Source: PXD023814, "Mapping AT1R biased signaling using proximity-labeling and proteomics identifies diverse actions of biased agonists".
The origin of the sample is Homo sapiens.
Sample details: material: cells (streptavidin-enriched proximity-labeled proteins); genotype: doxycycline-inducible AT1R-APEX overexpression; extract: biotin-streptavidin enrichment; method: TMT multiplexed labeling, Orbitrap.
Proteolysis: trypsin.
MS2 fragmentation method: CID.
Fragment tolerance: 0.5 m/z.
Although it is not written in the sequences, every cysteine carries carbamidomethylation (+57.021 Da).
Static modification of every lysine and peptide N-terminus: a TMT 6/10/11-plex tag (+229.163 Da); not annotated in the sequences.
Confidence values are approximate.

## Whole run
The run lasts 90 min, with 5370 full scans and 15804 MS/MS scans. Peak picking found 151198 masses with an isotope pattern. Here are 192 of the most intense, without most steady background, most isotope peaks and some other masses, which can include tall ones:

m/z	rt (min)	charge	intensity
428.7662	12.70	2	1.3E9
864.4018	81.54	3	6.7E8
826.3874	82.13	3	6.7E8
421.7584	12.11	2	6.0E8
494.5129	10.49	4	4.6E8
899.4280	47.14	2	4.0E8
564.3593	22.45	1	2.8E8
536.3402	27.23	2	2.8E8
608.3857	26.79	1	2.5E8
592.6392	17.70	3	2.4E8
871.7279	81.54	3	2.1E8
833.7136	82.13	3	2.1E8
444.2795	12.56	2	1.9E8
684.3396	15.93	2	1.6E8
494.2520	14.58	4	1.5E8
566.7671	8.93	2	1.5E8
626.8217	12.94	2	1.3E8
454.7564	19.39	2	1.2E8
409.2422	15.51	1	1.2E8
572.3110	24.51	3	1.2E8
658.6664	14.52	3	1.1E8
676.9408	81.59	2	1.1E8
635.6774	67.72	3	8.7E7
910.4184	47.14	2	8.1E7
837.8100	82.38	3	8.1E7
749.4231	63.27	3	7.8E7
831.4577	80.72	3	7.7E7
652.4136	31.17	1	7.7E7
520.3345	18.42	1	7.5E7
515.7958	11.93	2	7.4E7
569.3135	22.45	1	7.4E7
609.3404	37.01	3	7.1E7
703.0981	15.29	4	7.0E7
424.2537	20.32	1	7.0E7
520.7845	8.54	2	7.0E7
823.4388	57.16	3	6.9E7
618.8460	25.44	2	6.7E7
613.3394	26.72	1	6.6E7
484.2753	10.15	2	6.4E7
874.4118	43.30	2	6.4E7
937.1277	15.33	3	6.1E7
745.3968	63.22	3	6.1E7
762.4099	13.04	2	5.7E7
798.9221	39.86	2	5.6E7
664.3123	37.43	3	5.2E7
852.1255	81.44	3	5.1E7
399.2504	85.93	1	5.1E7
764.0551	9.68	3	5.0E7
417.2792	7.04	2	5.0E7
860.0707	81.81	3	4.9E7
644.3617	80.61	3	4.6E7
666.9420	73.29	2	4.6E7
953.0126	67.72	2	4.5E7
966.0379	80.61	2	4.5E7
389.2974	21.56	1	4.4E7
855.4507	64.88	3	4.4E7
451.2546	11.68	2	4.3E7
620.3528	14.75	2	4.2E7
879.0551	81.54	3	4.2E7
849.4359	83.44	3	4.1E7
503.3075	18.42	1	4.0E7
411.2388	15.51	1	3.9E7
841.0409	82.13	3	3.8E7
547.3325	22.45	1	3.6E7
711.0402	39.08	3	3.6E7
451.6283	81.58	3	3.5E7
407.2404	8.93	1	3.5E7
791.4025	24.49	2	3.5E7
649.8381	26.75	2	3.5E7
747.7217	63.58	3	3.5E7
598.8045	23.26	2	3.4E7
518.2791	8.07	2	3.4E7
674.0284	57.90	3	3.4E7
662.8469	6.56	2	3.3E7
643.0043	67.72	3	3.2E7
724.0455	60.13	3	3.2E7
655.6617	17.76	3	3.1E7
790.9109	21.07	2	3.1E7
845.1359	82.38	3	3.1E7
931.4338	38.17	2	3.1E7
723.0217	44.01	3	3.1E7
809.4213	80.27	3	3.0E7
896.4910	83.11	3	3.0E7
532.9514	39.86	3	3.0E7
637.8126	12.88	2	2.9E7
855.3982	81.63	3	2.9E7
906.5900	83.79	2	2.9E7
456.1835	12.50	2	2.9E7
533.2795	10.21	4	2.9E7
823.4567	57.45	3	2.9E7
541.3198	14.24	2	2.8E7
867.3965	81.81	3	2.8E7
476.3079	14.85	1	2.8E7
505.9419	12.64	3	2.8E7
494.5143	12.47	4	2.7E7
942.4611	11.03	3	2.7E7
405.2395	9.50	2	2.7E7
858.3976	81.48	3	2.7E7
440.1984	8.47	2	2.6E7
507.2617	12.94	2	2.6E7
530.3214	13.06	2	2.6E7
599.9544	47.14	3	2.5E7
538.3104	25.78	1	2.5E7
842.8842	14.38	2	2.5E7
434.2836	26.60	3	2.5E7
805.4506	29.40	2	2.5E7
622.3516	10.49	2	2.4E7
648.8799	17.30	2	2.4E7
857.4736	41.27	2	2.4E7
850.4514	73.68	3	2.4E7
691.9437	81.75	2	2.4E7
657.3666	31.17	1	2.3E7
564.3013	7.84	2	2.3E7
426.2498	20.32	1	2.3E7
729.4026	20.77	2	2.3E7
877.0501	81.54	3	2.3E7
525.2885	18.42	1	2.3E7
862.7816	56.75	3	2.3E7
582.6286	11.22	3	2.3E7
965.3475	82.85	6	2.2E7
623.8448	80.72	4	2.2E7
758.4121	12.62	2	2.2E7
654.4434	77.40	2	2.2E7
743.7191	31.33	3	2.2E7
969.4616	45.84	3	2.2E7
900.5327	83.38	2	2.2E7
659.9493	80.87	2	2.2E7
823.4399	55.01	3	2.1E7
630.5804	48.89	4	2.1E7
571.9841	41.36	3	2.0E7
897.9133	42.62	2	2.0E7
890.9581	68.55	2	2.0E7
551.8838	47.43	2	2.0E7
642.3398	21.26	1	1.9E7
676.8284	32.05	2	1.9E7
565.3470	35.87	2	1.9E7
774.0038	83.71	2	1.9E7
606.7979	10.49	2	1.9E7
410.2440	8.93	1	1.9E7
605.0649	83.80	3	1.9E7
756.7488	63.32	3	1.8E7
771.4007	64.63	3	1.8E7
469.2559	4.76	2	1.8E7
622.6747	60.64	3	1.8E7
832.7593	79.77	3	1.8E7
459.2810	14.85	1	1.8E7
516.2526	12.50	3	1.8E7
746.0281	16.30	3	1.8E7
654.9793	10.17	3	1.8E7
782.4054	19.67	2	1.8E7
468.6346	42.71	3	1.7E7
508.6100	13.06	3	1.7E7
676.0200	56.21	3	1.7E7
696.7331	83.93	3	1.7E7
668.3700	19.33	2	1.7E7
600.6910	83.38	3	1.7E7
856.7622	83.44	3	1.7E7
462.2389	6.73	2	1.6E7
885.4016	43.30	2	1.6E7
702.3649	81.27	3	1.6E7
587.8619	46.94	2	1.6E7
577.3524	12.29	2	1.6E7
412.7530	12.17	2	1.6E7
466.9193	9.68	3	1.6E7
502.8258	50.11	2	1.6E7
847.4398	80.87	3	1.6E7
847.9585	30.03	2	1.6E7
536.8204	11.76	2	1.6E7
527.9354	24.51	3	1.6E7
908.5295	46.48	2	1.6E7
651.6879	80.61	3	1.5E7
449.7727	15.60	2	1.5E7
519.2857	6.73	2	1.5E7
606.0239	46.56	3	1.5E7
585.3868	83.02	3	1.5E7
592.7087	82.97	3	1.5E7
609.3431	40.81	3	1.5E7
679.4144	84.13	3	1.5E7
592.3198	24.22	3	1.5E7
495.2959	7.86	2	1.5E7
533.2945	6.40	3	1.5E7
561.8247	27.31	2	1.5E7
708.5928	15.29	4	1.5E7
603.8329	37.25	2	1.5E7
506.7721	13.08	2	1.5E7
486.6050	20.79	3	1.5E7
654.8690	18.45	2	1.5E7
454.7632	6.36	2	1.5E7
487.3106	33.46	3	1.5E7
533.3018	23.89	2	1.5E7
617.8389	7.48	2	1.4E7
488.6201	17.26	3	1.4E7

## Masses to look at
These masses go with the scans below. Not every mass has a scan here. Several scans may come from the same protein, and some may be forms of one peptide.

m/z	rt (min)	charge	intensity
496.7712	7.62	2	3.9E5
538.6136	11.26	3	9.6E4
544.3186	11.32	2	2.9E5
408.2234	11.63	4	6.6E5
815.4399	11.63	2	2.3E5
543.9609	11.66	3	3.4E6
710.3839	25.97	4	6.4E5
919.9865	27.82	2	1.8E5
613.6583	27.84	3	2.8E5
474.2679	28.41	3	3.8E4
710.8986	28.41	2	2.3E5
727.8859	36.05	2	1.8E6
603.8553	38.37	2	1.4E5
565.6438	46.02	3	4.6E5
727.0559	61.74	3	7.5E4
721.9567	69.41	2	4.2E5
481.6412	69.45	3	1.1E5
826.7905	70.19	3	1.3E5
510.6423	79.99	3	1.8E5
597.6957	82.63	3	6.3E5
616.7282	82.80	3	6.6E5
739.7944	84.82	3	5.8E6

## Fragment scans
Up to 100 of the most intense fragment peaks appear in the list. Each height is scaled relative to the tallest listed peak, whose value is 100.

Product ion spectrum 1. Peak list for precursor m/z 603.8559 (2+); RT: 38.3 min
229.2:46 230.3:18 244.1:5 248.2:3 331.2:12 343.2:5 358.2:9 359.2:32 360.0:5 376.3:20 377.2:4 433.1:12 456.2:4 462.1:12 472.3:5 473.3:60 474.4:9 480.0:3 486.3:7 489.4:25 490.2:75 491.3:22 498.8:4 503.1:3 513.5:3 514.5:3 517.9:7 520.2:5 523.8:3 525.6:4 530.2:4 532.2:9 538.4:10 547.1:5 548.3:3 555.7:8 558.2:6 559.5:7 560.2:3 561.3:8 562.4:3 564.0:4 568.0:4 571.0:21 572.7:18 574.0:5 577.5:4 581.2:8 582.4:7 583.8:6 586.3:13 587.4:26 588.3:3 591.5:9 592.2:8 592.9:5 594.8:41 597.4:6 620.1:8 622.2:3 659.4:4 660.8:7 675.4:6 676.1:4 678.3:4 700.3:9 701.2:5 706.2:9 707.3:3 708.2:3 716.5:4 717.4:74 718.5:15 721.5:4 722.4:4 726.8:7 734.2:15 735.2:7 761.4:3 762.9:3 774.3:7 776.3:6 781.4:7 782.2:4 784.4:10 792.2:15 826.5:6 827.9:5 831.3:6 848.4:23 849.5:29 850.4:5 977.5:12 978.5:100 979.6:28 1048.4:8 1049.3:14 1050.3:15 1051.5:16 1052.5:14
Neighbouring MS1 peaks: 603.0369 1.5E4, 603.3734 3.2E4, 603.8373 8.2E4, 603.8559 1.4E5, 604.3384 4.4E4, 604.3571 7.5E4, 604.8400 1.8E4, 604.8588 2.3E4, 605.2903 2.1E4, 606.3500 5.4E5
Peak assignments:
  358.2 b1
  376.3 y1
  377.2 y1 isotope
  433.1 y2
  456.2 b2-NH3
  472.3 y3-H2O
  473.3 b2
  474.4 b2 isotope
  490.2 y3
  491.3 y3 isotope
  586.3 b3
  594.8 prec-H2O++
  700.3 b4-NH3
  701.2 b4-NH3 isotope
  717.4 b4
  718.5 b4 isotope
  734.2 y5
  735.2 y5 isotope
  774.3 b5
  849.5 y6
  850.4 y6 isotope
Assignment: QDLMGGK, 75% / GADLMNK, 20%
The fragments do not clearly separate these candidates.

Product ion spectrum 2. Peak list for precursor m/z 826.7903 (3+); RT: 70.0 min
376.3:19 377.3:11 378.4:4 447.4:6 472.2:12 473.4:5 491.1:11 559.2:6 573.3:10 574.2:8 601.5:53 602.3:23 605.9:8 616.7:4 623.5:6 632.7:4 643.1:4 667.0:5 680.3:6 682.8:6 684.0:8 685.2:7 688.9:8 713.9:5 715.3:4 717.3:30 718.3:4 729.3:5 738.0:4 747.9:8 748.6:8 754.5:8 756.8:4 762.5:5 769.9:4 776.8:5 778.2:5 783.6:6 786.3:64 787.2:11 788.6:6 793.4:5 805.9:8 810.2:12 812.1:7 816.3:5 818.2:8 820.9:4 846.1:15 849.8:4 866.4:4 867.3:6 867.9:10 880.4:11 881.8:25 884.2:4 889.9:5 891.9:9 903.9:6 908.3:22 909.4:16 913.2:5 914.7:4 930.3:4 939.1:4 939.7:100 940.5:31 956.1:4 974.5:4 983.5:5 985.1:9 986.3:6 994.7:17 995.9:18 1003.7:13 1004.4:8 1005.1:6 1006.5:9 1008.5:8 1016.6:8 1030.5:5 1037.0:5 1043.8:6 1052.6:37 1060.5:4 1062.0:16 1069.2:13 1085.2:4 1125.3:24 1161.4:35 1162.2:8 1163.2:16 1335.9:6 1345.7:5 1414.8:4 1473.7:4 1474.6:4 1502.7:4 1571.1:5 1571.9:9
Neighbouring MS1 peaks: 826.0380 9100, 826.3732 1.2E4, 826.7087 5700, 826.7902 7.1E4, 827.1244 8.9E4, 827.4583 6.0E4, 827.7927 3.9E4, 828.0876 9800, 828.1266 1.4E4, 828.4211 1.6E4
Peak assignments: no ion series assigned
Assignment: unidentified

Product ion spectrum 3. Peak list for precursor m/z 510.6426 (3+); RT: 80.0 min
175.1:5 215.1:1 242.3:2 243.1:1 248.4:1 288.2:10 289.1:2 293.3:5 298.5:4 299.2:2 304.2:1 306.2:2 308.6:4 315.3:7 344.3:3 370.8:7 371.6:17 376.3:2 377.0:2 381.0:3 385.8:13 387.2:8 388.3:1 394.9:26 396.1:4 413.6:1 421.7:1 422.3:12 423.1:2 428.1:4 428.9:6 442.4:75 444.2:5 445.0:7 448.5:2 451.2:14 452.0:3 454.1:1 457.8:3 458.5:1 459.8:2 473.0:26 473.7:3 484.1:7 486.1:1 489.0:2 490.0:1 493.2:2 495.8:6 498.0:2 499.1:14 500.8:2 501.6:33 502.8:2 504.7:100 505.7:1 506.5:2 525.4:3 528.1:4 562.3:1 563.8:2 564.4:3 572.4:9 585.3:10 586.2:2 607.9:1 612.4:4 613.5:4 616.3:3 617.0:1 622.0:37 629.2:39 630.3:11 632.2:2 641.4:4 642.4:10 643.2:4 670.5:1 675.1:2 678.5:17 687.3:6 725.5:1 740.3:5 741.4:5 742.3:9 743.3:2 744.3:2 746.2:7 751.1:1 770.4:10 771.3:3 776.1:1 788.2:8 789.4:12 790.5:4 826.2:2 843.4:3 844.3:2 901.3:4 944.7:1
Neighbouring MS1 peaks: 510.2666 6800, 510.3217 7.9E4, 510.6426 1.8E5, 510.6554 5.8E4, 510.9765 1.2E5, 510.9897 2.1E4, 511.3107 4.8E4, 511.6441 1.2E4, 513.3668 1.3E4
Peak assignments:
  175.1 y1
  288.2 y2
  371.6 y6++
  385.8 b5-H2O++
  387.2 y3
  388.3 y3 isotope
  394.9 b5++
  422.3 y7++
  442.4 b6-H2O++
  451.2 b6++
  457.8 y8++
  501.6 y4
  504.7 prec-H2O+++
  572.4 b8++
  585.3 y10-H2O++
  616.3 b3
  622.0 b9++
  629.2 y5
  630.3 y5 isotope
  678.5 b10++
  687.3 b4
  742.3 y6
  743.3 y6 isotope
  770.4 b5-H2O
  771.3 b5-H2O isotope
  788.2 b5
  843.4 y7
  844.3 y7 isotope
Assignment: LLCATLQNVLR, 99%

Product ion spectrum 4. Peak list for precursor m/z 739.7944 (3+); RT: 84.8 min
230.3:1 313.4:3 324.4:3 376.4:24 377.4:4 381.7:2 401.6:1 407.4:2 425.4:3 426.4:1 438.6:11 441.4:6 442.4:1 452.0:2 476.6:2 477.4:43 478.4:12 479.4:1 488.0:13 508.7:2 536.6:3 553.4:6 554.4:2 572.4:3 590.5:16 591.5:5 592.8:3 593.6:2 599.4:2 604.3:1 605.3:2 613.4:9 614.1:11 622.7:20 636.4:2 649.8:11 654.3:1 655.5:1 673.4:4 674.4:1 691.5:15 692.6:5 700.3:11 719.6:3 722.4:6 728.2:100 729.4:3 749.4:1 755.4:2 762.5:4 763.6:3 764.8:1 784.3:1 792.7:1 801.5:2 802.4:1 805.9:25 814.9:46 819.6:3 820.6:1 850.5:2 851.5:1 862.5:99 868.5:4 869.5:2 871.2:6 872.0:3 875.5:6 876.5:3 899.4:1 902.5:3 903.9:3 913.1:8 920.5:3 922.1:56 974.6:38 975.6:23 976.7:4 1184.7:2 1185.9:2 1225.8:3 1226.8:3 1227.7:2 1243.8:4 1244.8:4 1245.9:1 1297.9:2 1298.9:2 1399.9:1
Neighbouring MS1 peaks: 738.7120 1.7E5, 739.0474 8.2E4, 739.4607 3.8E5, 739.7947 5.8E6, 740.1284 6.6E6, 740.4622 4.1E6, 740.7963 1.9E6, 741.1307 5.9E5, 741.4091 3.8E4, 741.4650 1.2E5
Peak assignments:
  376.4 y1
  377.4 y1 isotope
  438.6 b6++
  477.4 y2
  478.4 y2 isotope
  488.0 b7++
  536.6 b8++
  572.4 y3-H2O
  590.5 y3
  591.5 y3 isotope
  592.8 b9++
  599.4 b4
  613.4 y9-H2O++
  614.1 y9-NH3++
  622.7 y9++
  649.8 b10++
  673.4 y4-H2O
  674.4 y4-H2O isotope
  691.5 y4
  692.6 y4 isotope
  700.3 b11++
  728.2 y11++
  762.5 b5
  805.9 b13-H2O++ or b13-NH3++
  814.9 b13++
  819.6 y5
  820.6 y5 isotope
  871.2 b14++
  875.5 b6
  876.5 b6 isotope
  902.5 y6-H2O
  920.5 y6
  974.6 b7
  975.6 b7 isotope
  1184.7 b9
  1225.8 y9-H2O
  1243.8 y9
Assignment: GALQYLVPILTQTLTK, 99%

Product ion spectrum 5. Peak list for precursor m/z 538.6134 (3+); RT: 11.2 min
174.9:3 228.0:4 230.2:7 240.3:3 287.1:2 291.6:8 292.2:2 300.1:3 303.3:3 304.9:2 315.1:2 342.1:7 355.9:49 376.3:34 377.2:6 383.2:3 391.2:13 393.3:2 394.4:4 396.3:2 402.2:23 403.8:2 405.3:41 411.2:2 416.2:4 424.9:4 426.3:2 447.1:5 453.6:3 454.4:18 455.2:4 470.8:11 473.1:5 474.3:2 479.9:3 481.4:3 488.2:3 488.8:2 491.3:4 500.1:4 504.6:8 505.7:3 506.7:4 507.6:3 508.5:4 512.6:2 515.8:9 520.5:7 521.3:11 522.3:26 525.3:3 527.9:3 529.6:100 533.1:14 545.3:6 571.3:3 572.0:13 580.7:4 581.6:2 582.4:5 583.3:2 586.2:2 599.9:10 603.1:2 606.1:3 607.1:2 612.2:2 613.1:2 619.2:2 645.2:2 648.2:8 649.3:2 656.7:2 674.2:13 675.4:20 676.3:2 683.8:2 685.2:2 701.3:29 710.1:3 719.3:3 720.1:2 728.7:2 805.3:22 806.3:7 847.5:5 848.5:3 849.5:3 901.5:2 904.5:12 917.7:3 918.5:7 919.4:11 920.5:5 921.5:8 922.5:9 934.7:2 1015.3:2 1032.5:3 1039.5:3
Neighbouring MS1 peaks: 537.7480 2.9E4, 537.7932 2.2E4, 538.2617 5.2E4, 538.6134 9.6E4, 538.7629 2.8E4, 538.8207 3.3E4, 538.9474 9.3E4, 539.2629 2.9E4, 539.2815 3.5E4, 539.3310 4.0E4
Peak assignments:
  291.6 b3++
  303.3 y2
  355.9 b4++
  405.3 b5++
  416.2 y3
  454.4 b2
  455.2 b2 isotope
  470.8 b6++
  545.3 y4
  572.0 y9-H2O++
  582.4 b3
  583.3 b3 isotope
  599.9 b8++
  674.2 y5
  805.3 y6
  806.3 y6 isotope
  904.5 y7
  922.5 b6-H2O
  1032.5 y8
Assignment: SHQQVMEELQR, 99%

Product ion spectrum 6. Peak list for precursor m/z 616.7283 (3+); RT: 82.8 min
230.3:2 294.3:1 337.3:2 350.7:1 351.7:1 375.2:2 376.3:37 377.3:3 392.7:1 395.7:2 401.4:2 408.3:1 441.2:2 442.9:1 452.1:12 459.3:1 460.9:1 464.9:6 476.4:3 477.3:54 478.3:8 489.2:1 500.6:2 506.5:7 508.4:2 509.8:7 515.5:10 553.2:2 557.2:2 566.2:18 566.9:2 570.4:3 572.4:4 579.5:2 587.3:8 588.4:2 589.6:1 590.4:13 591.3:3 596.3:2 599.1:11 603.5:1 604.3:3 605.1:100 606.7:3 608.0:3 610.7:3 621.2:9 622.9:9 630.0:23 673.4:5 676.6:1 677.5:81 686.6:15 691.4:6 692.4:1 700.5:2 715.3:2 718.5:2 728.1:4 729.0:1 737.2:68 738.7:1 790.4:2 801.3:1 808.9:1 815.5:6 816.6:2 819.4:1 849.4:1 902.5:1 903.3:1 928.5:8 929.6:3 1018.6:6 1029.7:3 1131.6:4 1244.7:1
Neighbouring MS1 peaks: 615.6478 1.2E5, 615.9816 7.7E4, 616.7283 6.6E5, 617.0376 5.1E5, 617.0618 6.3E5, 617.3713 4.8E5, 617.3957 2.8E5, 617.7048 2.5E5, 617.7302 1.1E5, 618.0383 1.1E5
Against scan 4, this peptide measures about 369.20 Da lighter. The peaks in common include that scan's y1, y2, y3 and y4. Shifted by that mass, divided by the ion's charge: that scan's b9 to 815.5 (b5 here), b10++ to 464.9 (b6++ here), b11++ to 515.5 (b7++ here), b13++ to 630.0 (b9++ here), b14++ to 686.6 (b10++ here).
Peak assignments:
  376.3 y1
  377.3 y1 isotope
  464.9 b6++
  477.3 y2
  508.4 y7-H2O++
  515.5 b7++
  570.4 b8-H2O++
  572.4 y3-H2O
  579.5 b8++
  587.3 b3-H2O
  588.4 b3-H2O isotope
  590.4 y3
  591.3 y3 isotope
  610.7 prec-H2O+++
  630.0 b9++
  673.4 y4-H2O
  677.5 b10-H2O++
  686.6 b10++
  691.4 y4
  692.4 y4 isotope
  737.2 b11++
  815.5 b5
  816.6 b5 isotope
  928.5 b6
  929.6 b6 isotope
  1029.7 b7
Assignment: YLVPILTQTLTK, 99%

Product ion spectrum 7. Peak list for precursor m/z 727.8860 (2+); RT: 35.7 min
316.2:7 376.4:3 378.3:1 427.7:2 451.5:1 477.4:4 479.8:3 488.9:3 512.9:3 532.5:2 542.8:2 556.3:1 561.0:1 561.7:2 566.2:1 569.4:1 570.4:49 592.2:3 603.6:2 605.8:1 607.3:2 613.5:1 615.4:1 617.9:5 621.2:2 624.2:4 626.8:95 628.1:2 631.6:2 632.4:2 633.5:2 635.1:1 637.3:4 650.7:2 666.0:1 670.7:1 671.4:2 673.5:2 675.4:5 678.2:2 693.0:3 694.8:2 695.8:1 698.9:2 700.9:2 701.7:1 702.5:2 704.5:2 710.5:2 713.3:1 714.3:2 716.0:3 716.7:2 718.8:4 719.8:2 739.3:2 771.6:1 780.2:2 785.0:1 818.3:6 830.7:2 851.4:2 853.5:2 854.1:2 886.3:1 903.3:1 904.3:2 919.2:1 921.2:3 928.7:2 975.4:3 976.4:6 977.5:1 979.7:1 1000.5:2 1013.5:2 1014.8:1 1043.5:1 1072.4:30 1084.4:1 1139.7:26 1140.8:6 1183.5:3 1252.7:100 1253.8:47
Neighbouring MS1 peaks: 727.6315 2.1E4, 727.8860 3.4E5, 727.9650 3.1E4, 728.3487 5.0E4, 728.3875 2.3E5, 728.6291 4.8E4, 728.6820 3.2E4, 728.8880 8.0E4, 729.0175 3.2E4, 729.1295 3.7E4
Peak assignments:
  316.2 y3
  632.4 b4
  637.3 y6
  718.8 prec-H2O++
  818.3 b6
  976.4 b8
  977.5 b8 isotope
  1139.7 b9
  1140.8 b9 isotope
  1252.7 b10
  1253.8 b10 isotope
Assignment: SLTTGETGYIPS, 99%

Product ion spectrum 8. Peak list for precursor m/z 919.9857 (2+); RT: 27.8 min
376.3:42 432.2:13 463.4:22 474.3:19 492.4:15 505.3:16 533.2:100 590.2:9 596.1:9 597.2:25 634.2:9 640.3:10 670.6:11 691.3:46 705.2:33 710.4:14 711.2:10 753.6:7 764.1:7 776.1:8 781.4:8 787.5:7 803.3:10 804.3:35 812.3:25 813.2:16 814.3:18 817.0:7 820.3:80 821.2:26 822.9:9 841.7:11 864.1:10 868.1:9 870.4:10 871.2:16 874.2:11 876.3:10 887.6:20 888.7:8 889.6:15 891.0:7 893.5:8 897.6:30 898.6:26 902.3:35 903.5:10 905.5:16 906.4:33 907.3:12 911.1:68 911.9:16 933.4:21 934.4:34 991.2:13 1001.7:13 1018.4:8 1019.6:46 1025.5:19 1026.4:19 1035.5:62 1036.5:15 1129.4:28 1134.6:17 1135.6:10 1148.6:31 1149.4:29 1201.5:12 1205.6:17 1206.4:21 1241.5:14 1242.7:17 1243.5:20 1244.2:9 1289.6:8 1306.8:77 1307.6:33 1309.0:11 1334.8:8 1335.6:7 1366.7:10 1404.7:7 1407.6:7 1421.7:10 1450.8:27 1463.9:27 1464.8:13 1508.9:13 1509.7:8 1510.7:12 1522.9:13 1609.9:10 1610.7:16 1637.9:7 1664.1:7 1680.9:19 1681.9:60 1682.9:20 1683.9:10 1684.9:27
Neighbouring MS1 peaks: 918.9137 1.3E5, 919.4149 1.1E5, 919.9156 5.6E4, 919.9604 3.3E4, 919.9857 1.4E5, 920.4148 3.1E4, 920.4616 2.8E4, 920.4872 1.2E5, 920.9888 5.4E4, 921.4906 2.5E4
Peak assignments:
  376.3 y1
  505.3 y2 or a3
  533.2 b3
  634.2 b4
  691.3 y3
  705.2 b5
  803.3 y4-NH3
  804.3 b6
  820.3 y4
  821.2 y4 isotope
  905.5 b7
  911.1 prec-H2O++
  934.4 y5
  1018.4 y6-NH3
  1019.6 b8
  1035.5 y6
  1036.5 y6 isotope
  1134.6 y7
  1135.6 y7 isotope
  1148.6 b9
  1205.6 y8
  1306.8 y9
  1334.8 b10
  1404.7 y10-NH3
  1421.7 y10
Assignment: STDTAVTNEWEK, 99%

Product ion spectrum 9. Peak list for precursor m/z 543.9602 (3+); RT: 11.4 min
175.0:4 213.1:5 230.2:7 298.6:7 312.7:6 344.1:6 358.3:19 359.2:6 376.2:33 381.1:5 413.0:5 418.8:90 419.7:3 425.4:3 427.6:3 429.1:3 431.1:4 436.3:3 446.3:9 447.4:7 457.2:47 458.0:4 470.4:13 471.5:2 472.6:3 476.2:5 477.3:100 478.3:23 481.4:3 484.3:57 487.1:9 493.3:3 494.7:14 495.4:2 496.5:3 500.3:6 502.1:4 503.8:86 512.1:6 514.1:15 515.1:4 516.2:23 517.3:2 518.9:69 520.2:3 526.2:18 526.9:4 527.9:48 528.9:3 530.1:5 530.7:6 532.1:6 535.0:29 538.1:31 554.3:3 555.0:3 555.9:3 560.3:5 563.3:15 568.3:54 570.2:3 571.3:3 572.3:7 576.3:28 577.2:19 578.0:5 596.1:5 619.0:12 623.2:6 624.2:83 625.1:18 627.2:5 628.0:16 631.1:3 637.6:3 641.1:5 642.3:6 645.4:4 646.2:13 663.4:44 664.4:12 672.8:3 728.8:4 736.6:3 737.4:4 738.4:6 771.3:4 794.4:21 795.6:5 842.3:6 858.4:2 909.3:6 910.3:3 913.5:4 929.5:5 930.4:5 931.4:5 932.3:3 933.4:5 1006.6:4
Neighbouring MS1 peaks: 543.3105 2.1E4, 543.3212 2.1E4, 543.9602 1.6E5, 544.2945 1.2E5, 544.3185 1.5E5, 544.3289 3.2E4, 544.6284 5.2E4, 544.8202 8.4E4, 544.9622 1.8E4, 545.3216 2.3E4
Peak assignments:
  358.3 y1-H2O
  376.2 y1
  418.8 b5++
  446.3 y6-H2O++
  477.3 y2
  478.3 y2 isotope
  484.3 b6++
  487.1 b2
  494.7 y7-H2O++
  503.8 y7++
  518.9 b7-H2O++
  527.9 b7++
  538.1 prec-H2O+++
  563.3 y8-H2O++
  568.3 b8-H2O++
  576.3 y3
  619.0 b9-H2O++
  624.2 b3
  625.1 b3 isotope
  628.0 b9++
  645.4 y4-H2O
  663.4 y4
  664.4 y4 isotope
  794.4 y5
  795.6 y5 isotope
Assignment: EQHPDMSVTK, 99%

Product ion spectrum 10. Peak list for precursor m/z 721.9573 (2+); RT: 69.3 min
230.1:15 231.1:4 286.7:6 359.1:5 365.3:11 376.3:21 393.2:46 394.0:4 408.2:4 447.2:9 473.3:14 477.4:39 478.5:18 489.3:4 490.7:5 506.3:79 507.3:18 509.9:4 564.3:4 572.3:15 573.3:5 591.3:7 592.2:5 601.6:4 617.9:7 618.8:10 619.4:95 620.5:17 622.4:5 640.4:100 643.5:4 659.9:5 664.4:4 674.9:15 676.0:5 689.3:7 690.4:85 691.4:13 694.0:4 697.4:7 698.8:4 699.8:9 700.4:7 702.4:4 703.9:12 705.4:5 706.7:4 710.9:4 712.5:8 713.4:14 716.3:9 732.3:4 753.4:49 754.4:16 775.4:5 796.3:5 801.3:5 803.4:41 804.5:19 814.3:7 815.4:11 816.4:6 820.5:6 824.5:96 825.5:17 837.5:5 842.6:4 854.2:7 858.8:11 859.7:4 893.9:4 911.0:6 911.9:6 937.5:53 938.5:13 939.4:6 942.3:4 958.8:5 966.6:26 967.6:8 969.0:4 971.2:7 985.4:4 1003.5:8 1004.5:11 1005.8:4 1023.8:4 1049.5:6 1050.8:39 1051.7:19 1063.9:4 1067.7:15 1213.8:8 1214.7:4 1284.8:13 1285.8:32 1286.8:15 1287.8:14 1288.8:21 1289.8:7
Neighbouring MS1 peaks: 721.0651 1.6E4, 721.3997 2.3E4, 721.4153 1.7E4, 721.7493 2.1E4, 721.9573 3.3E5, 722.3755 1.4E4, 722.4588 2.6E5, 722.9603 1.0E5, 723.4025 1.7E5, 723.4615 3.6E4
Peak assignments:
  365.3 a1
  376.3 y1
  393.2 b1
  394.0 b1 isotope
  477.4 y2
  506.3 b2
  507.3 b2 isotope
  591.3 a3
  619.4 b3
  620.5 b3 isotope
  622.4 y3-H2O
  640.4 y3
  690.4 b4
  691.4 b4 isotope
  753.4 y4
  754.4 y4 isotope
  803.4 b5
  804.5 b5 isotope
  824.5 y5
  825.5 y5 isotope
  937.5 y6
  938.5 y6 isotope
  966.6 b6
  967.6 b6 isotope
  1049.5 b7-H2O
  1050.8 y7
  1051.7 y7 isotope
  1067.7 b7
Assignment: YLIALYTK, 99%

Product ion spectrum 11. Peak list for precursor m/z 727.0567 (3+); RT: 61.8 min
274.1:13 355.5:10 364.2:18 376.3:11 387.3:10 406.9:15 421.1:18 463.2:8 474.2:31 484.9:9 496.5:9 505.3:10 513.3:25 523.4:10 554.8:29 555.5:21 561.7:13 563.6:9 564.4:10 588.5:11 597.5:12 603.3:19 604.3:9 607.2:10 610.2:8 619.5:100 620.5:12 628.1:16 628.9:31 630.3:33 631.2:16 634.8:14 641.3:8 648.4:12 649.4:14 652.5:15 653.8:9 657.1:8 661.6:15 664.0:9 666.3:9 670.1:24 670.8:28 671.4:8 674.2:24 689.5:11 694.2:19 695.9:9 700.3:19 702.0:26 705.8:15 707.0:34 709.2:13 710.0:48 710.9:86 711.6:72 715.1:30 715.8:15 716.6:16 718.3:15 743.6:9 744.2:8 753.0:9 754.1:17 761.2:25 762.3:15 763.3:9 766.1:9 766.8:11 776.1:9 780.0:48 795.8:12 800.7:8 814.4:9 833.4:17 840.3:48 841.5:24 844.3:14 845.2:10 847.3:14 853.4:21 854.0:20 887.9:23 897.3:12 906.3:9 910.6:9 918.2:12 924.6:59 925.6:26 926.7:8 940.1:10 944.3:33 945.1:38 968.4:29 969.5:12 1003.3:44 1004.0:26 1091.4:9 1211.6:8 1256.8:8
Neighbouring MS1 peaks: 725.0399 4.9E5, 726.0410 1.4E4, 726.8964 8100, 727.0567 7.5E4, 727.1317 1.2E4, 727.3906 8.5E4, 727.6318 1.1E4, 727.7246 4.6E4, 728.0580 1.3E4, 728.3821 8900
Peak assignments:
  274.1 y2
  387.3 y3
  474.2 y4
  603.3 y5
  604.3 y5 isotope
  619.5 b10-H2O++
  630.3 b4
  631.2 b4 isotope
  657.1 y6-NH3
  674.2 y6
  710.0 b11++
  761.2 y7
  762.3 y7 isotope
  780.0 b13-H2O++
  840.3 b6
  853.4 b14++
  924.6 y8
  925.6 y8 isotope
  940.1 y17++
  968.4 b7
  969.5 b7 isotope
  1003.3 b17++
  1211.6 y11
Assignment: ALTDPIQGTEYSAESLVR, 99%

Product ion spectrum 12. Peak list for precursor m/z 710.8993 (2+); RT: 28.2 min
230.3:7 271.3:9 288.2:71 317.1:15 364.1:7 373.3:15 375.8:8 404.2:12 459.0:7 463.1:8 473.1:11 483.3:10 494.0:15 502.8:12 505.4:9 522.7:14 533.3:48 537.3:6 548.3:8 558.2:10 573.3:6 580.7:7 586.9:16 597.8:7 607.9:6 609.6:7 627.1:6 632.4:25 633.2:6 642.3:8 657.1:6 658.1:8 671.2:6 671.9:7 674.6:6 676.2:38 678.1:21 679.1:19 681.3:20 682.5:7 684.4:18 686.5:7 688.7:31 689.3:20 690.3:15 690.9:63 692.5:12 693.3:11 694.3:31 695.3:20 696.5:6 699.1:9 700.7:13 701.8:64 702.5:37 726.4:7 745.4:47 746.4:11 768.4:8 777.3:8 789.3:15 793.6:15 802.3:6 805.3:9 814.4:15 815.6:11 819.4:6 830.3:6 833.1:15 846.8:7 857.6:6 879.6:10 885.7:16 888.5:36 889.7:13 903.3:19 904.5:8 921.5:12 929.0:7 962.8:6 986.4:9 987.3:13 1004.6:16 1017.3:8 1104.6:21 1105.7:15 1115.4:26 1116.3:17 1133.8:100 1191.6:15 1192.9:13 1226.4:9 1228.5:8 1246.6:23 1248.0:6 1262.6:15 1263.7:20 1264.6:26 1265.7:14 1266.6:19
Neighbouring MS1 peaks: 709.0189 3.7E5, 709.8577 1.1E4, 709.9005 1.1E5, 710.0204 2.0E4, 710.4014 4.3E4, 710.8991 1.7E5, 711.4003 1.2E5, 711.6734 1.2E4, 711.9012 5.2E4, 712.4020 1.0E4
Peak assignments:
  288.2 y2
  317.1 b1
  404.2 b2
  505.4 a3
  533.3 b3
  632.4 b4
  676.2 y6
  701.8 prec-H2O++
  745.4 b5
  746.4 b5 isotope
  789.3 y7
  814.4 b6-H2O
  888.5 y8
  903.3 b7
  1004.6 b8
  1104.6 y10
  1105.7 y10 isotope
  1133.8 b9
  1246.6 b10
Assignment: SSEVLSATELR, 99%

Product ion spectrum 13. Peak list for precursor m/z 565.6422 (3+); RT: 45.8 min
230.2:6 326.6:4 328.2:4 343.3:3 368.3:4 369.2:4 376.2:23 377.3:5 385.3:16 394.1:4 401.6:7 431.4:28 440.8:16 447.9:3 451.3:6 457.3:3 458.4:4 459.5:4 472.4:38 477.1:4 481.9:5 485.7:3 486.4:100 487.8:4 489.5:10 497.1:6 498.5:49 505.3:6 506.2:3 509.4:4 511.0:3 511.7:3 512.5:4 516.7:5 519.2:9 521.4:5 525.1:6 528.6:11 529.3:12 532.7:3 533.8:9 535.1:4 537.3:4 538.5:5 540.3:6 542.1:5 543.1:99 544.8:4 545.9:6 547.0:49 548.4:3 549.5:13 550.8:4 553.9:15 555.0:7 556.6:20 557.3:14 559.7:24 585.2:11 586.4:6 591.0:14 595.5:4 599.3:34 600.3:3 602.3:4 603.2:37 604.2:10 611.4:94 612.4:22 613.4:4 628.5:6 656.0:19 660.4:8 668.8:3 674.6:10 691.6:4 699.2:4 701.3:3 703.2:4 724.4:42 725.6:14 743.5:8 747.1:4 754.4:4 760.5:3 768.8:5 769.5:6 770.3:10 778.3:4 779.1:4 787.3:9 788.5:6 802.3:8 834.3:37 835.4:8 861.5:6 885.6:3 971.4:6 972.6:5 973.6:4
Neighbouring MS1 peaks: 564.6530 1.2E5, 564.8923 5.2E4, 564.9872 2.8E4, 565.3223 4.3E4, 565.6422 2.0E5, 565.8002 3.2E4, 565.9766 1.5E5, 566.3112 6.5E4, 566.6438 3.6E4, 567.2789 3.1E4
Peak assignments:
  385.3 y3
  431.4 y7++
  486.4 b6++
  498.5 y4
  533.8 b7-H2O++
  543.1 b7++
  547.0 y9++
  559.7 prec-H2O+++
  585.2 b3-H2O
  599.3 b8++
  603.2 b3
  611.4 y5
  612.4 y5 isotope
  656.0 b9++
  668.8 y11++
  724.4 y6
  725.6 y6 isotope
  834.3 b5
  835.4 b5 isotope
  861.5 y7
  971.4 b6
Assignment: EEDACHLIIPLR, 99%

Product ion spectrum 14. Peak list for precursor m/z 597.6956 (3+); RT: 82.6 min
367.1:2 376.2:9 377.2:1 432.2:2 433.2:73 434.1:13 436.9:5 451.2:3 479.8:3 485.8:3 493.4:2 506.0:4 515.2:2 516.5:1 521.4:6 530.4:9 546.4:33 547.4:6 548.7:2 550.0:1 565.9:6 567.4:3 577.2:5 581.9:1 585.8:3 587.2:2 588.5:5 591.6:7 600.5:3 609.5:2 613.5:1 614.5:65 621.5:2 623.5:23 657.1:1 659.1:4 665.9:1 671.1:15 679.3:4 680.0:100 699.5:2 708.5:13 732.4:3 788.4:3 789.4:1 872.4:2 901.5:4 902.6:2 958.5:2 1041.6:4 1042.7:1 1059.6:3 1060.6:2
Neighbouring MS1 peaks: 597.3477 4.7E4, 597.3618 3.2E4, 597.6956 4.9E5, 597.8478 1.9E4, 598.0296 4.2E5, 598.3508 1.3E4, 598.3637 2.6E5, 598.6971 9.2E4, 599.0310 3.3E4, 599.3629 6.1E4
Peak assignments:
  376.2 y1
  377.2 y1 isotope
  433.2 y2
  434.1 y2 isotope
  436.9 y6-H2O++
  451.2 b6++
  479.8 b7++
  521.4 b8-H2O++
  530.4 b8++
  546.4 y3
  547.4 y3 isotope
  614.5 b9-H2O++
  623.5 b9++
  671.1 b10-H2O++
  680.0 b10++
  699.5 b11-H2O++
  708.5 b11++
  732.4 y4
  788.4 b5
  789.4 b5 isotope
  901.5 b6
  902.6 b6 isotope
  1041.6 b8-H2O
  1042.7 b8-H2O isotope
  1059.6 b8
  1060.6 b8 isotope
Assignment: VCVSLLGTWIGK, 99%

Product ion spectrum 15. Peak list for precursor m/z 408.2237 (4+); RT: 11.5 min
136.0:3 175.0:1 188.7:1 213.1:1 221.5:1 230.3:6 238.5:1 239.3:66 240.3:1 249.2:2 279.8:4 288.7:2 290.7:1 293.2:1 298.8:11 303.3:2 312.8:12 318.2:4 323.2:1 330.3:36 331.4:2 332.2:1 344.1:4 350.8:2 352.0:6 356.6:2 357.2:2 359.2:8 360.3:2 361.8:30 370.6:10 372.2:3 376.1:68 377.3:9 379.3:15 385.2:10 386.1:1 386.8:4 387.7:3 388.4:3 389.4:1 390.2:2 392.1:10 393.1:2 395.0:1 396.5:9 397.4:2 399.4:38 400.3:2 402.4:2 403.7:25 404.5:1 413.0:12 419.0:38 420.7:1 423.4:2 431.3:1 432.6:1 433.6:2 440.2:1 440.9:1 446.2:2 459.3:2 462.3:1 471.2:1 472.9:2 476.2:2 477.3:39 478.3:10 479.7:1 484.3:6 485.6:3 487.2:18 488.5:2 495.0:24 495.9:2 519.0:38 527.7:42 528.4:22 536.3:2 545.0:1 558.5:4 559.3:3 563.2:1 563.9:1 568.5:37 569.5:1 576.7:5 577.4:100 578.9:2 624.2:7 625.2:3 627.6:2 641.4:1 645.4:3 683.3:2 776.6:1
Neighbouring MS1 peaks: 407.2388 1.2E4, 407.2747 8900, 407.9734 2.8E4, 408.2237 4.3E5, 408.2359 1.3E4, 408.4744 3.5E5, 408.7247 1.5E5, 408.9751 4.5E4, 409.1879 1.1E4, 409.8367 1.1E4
The same neutral mass as scan 9, in a different charge state and at about the same time. The peaks in common include scan 9's b2, b3, b5++, b6++, b7++, y1 and y2.
Peak assignments:
  239.3 y2++
  312.8 b3++
  376.1 y1
  377.3 y1 isotope
  403.7 prec-H2O++++
  419.0 b5++
  477.3 y2
  478.3 y2 isotope
  484.3 b6++
  487.2 b2
  495.0 y7-H2O++
  527.7 b7++
  577.4 b8++
  624.2 b3
  625.2 b3 isotope
  645.4 y4-H2O
Assignment: EQHPDMSVTK, 99%

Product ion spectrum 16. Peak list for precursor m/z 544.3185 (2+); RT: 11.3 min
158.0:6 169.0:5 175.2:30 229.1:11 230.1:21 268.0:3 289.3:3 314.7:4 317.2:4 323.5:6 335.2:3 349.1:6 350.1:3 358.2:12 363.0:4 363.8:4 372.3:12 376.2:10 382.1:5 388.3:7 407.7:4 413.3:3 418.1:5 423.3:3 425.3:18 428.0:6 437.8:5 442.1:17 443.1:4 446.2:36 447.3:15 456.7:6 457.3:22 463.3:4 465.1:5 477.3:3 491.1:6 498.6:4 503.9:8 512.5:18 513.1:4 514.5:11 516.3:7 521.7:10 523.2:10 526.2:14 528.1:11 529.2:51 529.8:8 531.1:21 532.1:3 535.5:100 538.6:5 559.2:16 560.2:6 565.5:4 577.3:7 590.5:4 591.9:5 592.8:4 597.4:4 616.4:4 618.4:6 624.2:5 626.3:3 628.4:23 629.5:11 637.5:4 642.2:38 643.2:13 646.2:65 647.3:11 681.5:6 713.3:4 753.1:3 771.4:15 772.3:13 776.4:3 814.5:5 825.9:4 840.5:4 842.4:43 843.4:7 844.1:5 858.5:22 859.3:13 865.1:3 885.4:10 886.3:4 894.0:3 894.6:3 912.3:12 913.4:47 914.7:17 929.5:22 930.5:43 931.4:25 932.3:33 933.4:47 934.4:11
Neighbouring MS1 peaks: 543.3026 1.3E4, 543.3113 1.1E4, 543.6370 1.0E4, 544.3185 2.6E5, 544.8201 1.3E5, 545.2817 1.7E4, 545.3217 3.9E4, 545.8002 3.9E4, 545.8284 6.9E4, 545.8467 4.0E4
Peak assignments:
  175.2 y1
  229.1 y2-NH3
  317.2 b1
  418.1 a2
  442.1 y4
  443.1 y4 isotope
  446.2 b2
  529.2 y5
  531.1 a3
  535.5 prec-H2O++
  559.2 b3
  560.2 b3 isotope
  624.2 y6-H2O
  628.4 b4-H2O
  629.5 b4-H2O isotope
  642.2 y6
  643.2 y6 isotope
  646.2 b4
  647.3 b4 isotope
  771.4 y7
  842.4 b6
  843.4 b6 isotope
  913.4 b7
Assignment: SELSPVAR, 98%

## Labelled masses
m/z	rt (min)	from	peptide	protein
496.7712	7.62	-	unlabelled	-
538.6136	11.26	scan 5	SHQQVMEELQR	TRIOBP
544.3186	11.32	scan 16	SELSPVAR	APC
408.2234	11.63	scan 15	EQHPDMSVTK	EPB41L3 (or a close relative)
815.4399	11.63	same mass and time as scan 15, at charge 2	EQHPDMSVTK	EPB41L3 (or a close relative)
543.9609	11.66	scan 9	EQHPDMSVTK	EPB41L3 (or a close relative)
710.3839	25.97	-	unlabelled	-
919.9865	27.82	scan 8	STDTAVTNEWEK	EPB41L3
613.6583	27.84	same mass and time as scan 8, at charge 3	STDTAVTNEWEK	EPB41L3
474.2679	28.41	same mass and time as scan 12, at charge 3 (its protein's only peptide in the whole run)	SSEVLSATELR	KAZN (or a close relative) (rests on one peptide)
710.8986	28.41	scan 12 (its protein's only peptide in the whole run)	SSEVLSATELR	KAZN (or a close relative) (rests on one peptide)
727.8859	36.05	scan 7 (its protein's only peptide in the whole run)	SLTTGETGYIPS	FYN (rests on one peptide)
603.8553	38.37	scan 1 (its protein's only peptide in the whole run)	QDLMGGK (uncertain)	TESK2, if the peptide is right (rests on one peptide)
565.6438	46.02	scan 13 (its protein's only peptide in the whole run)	EEDACHLIIPLR	TBC1D9B (rests on one peptide)
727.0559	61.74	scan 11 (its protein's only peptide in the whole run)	ALTDPIQGTEYSAESLVR	MALT1 (rests on one peptide)
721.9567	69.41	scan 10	YLIALYTK	IRS2
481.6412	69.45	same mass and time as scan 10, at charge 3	YLIALYTK	IRS2
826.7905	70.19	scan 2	unlabelled	-
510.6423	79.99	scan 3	LLCATLQNVLR	KPNB1
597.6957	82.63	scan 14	VCVSLLGTWIGK	UBE2O
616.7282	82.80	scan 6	YLVPILTQTLTK	KPNB1
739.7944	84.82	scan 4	GALQYLVPILTQTLTK	KPNB1

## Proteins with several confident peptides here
- Scans 3, 4 and 6: 3 peptides of Importin subunit beta-1 (KPNB1, Q14974). These scans cover residues 317-332 and 583-593 of its 876 residues.
- Scans 8, 9 and 15: 2 peptides of Band 4.1-like protein 3 (EPB41L3, Q9Y2J2). These scans cover residues 746-757 and 1062-1071 of its 1087 residues. 1 of the peptides could also come from a close relative.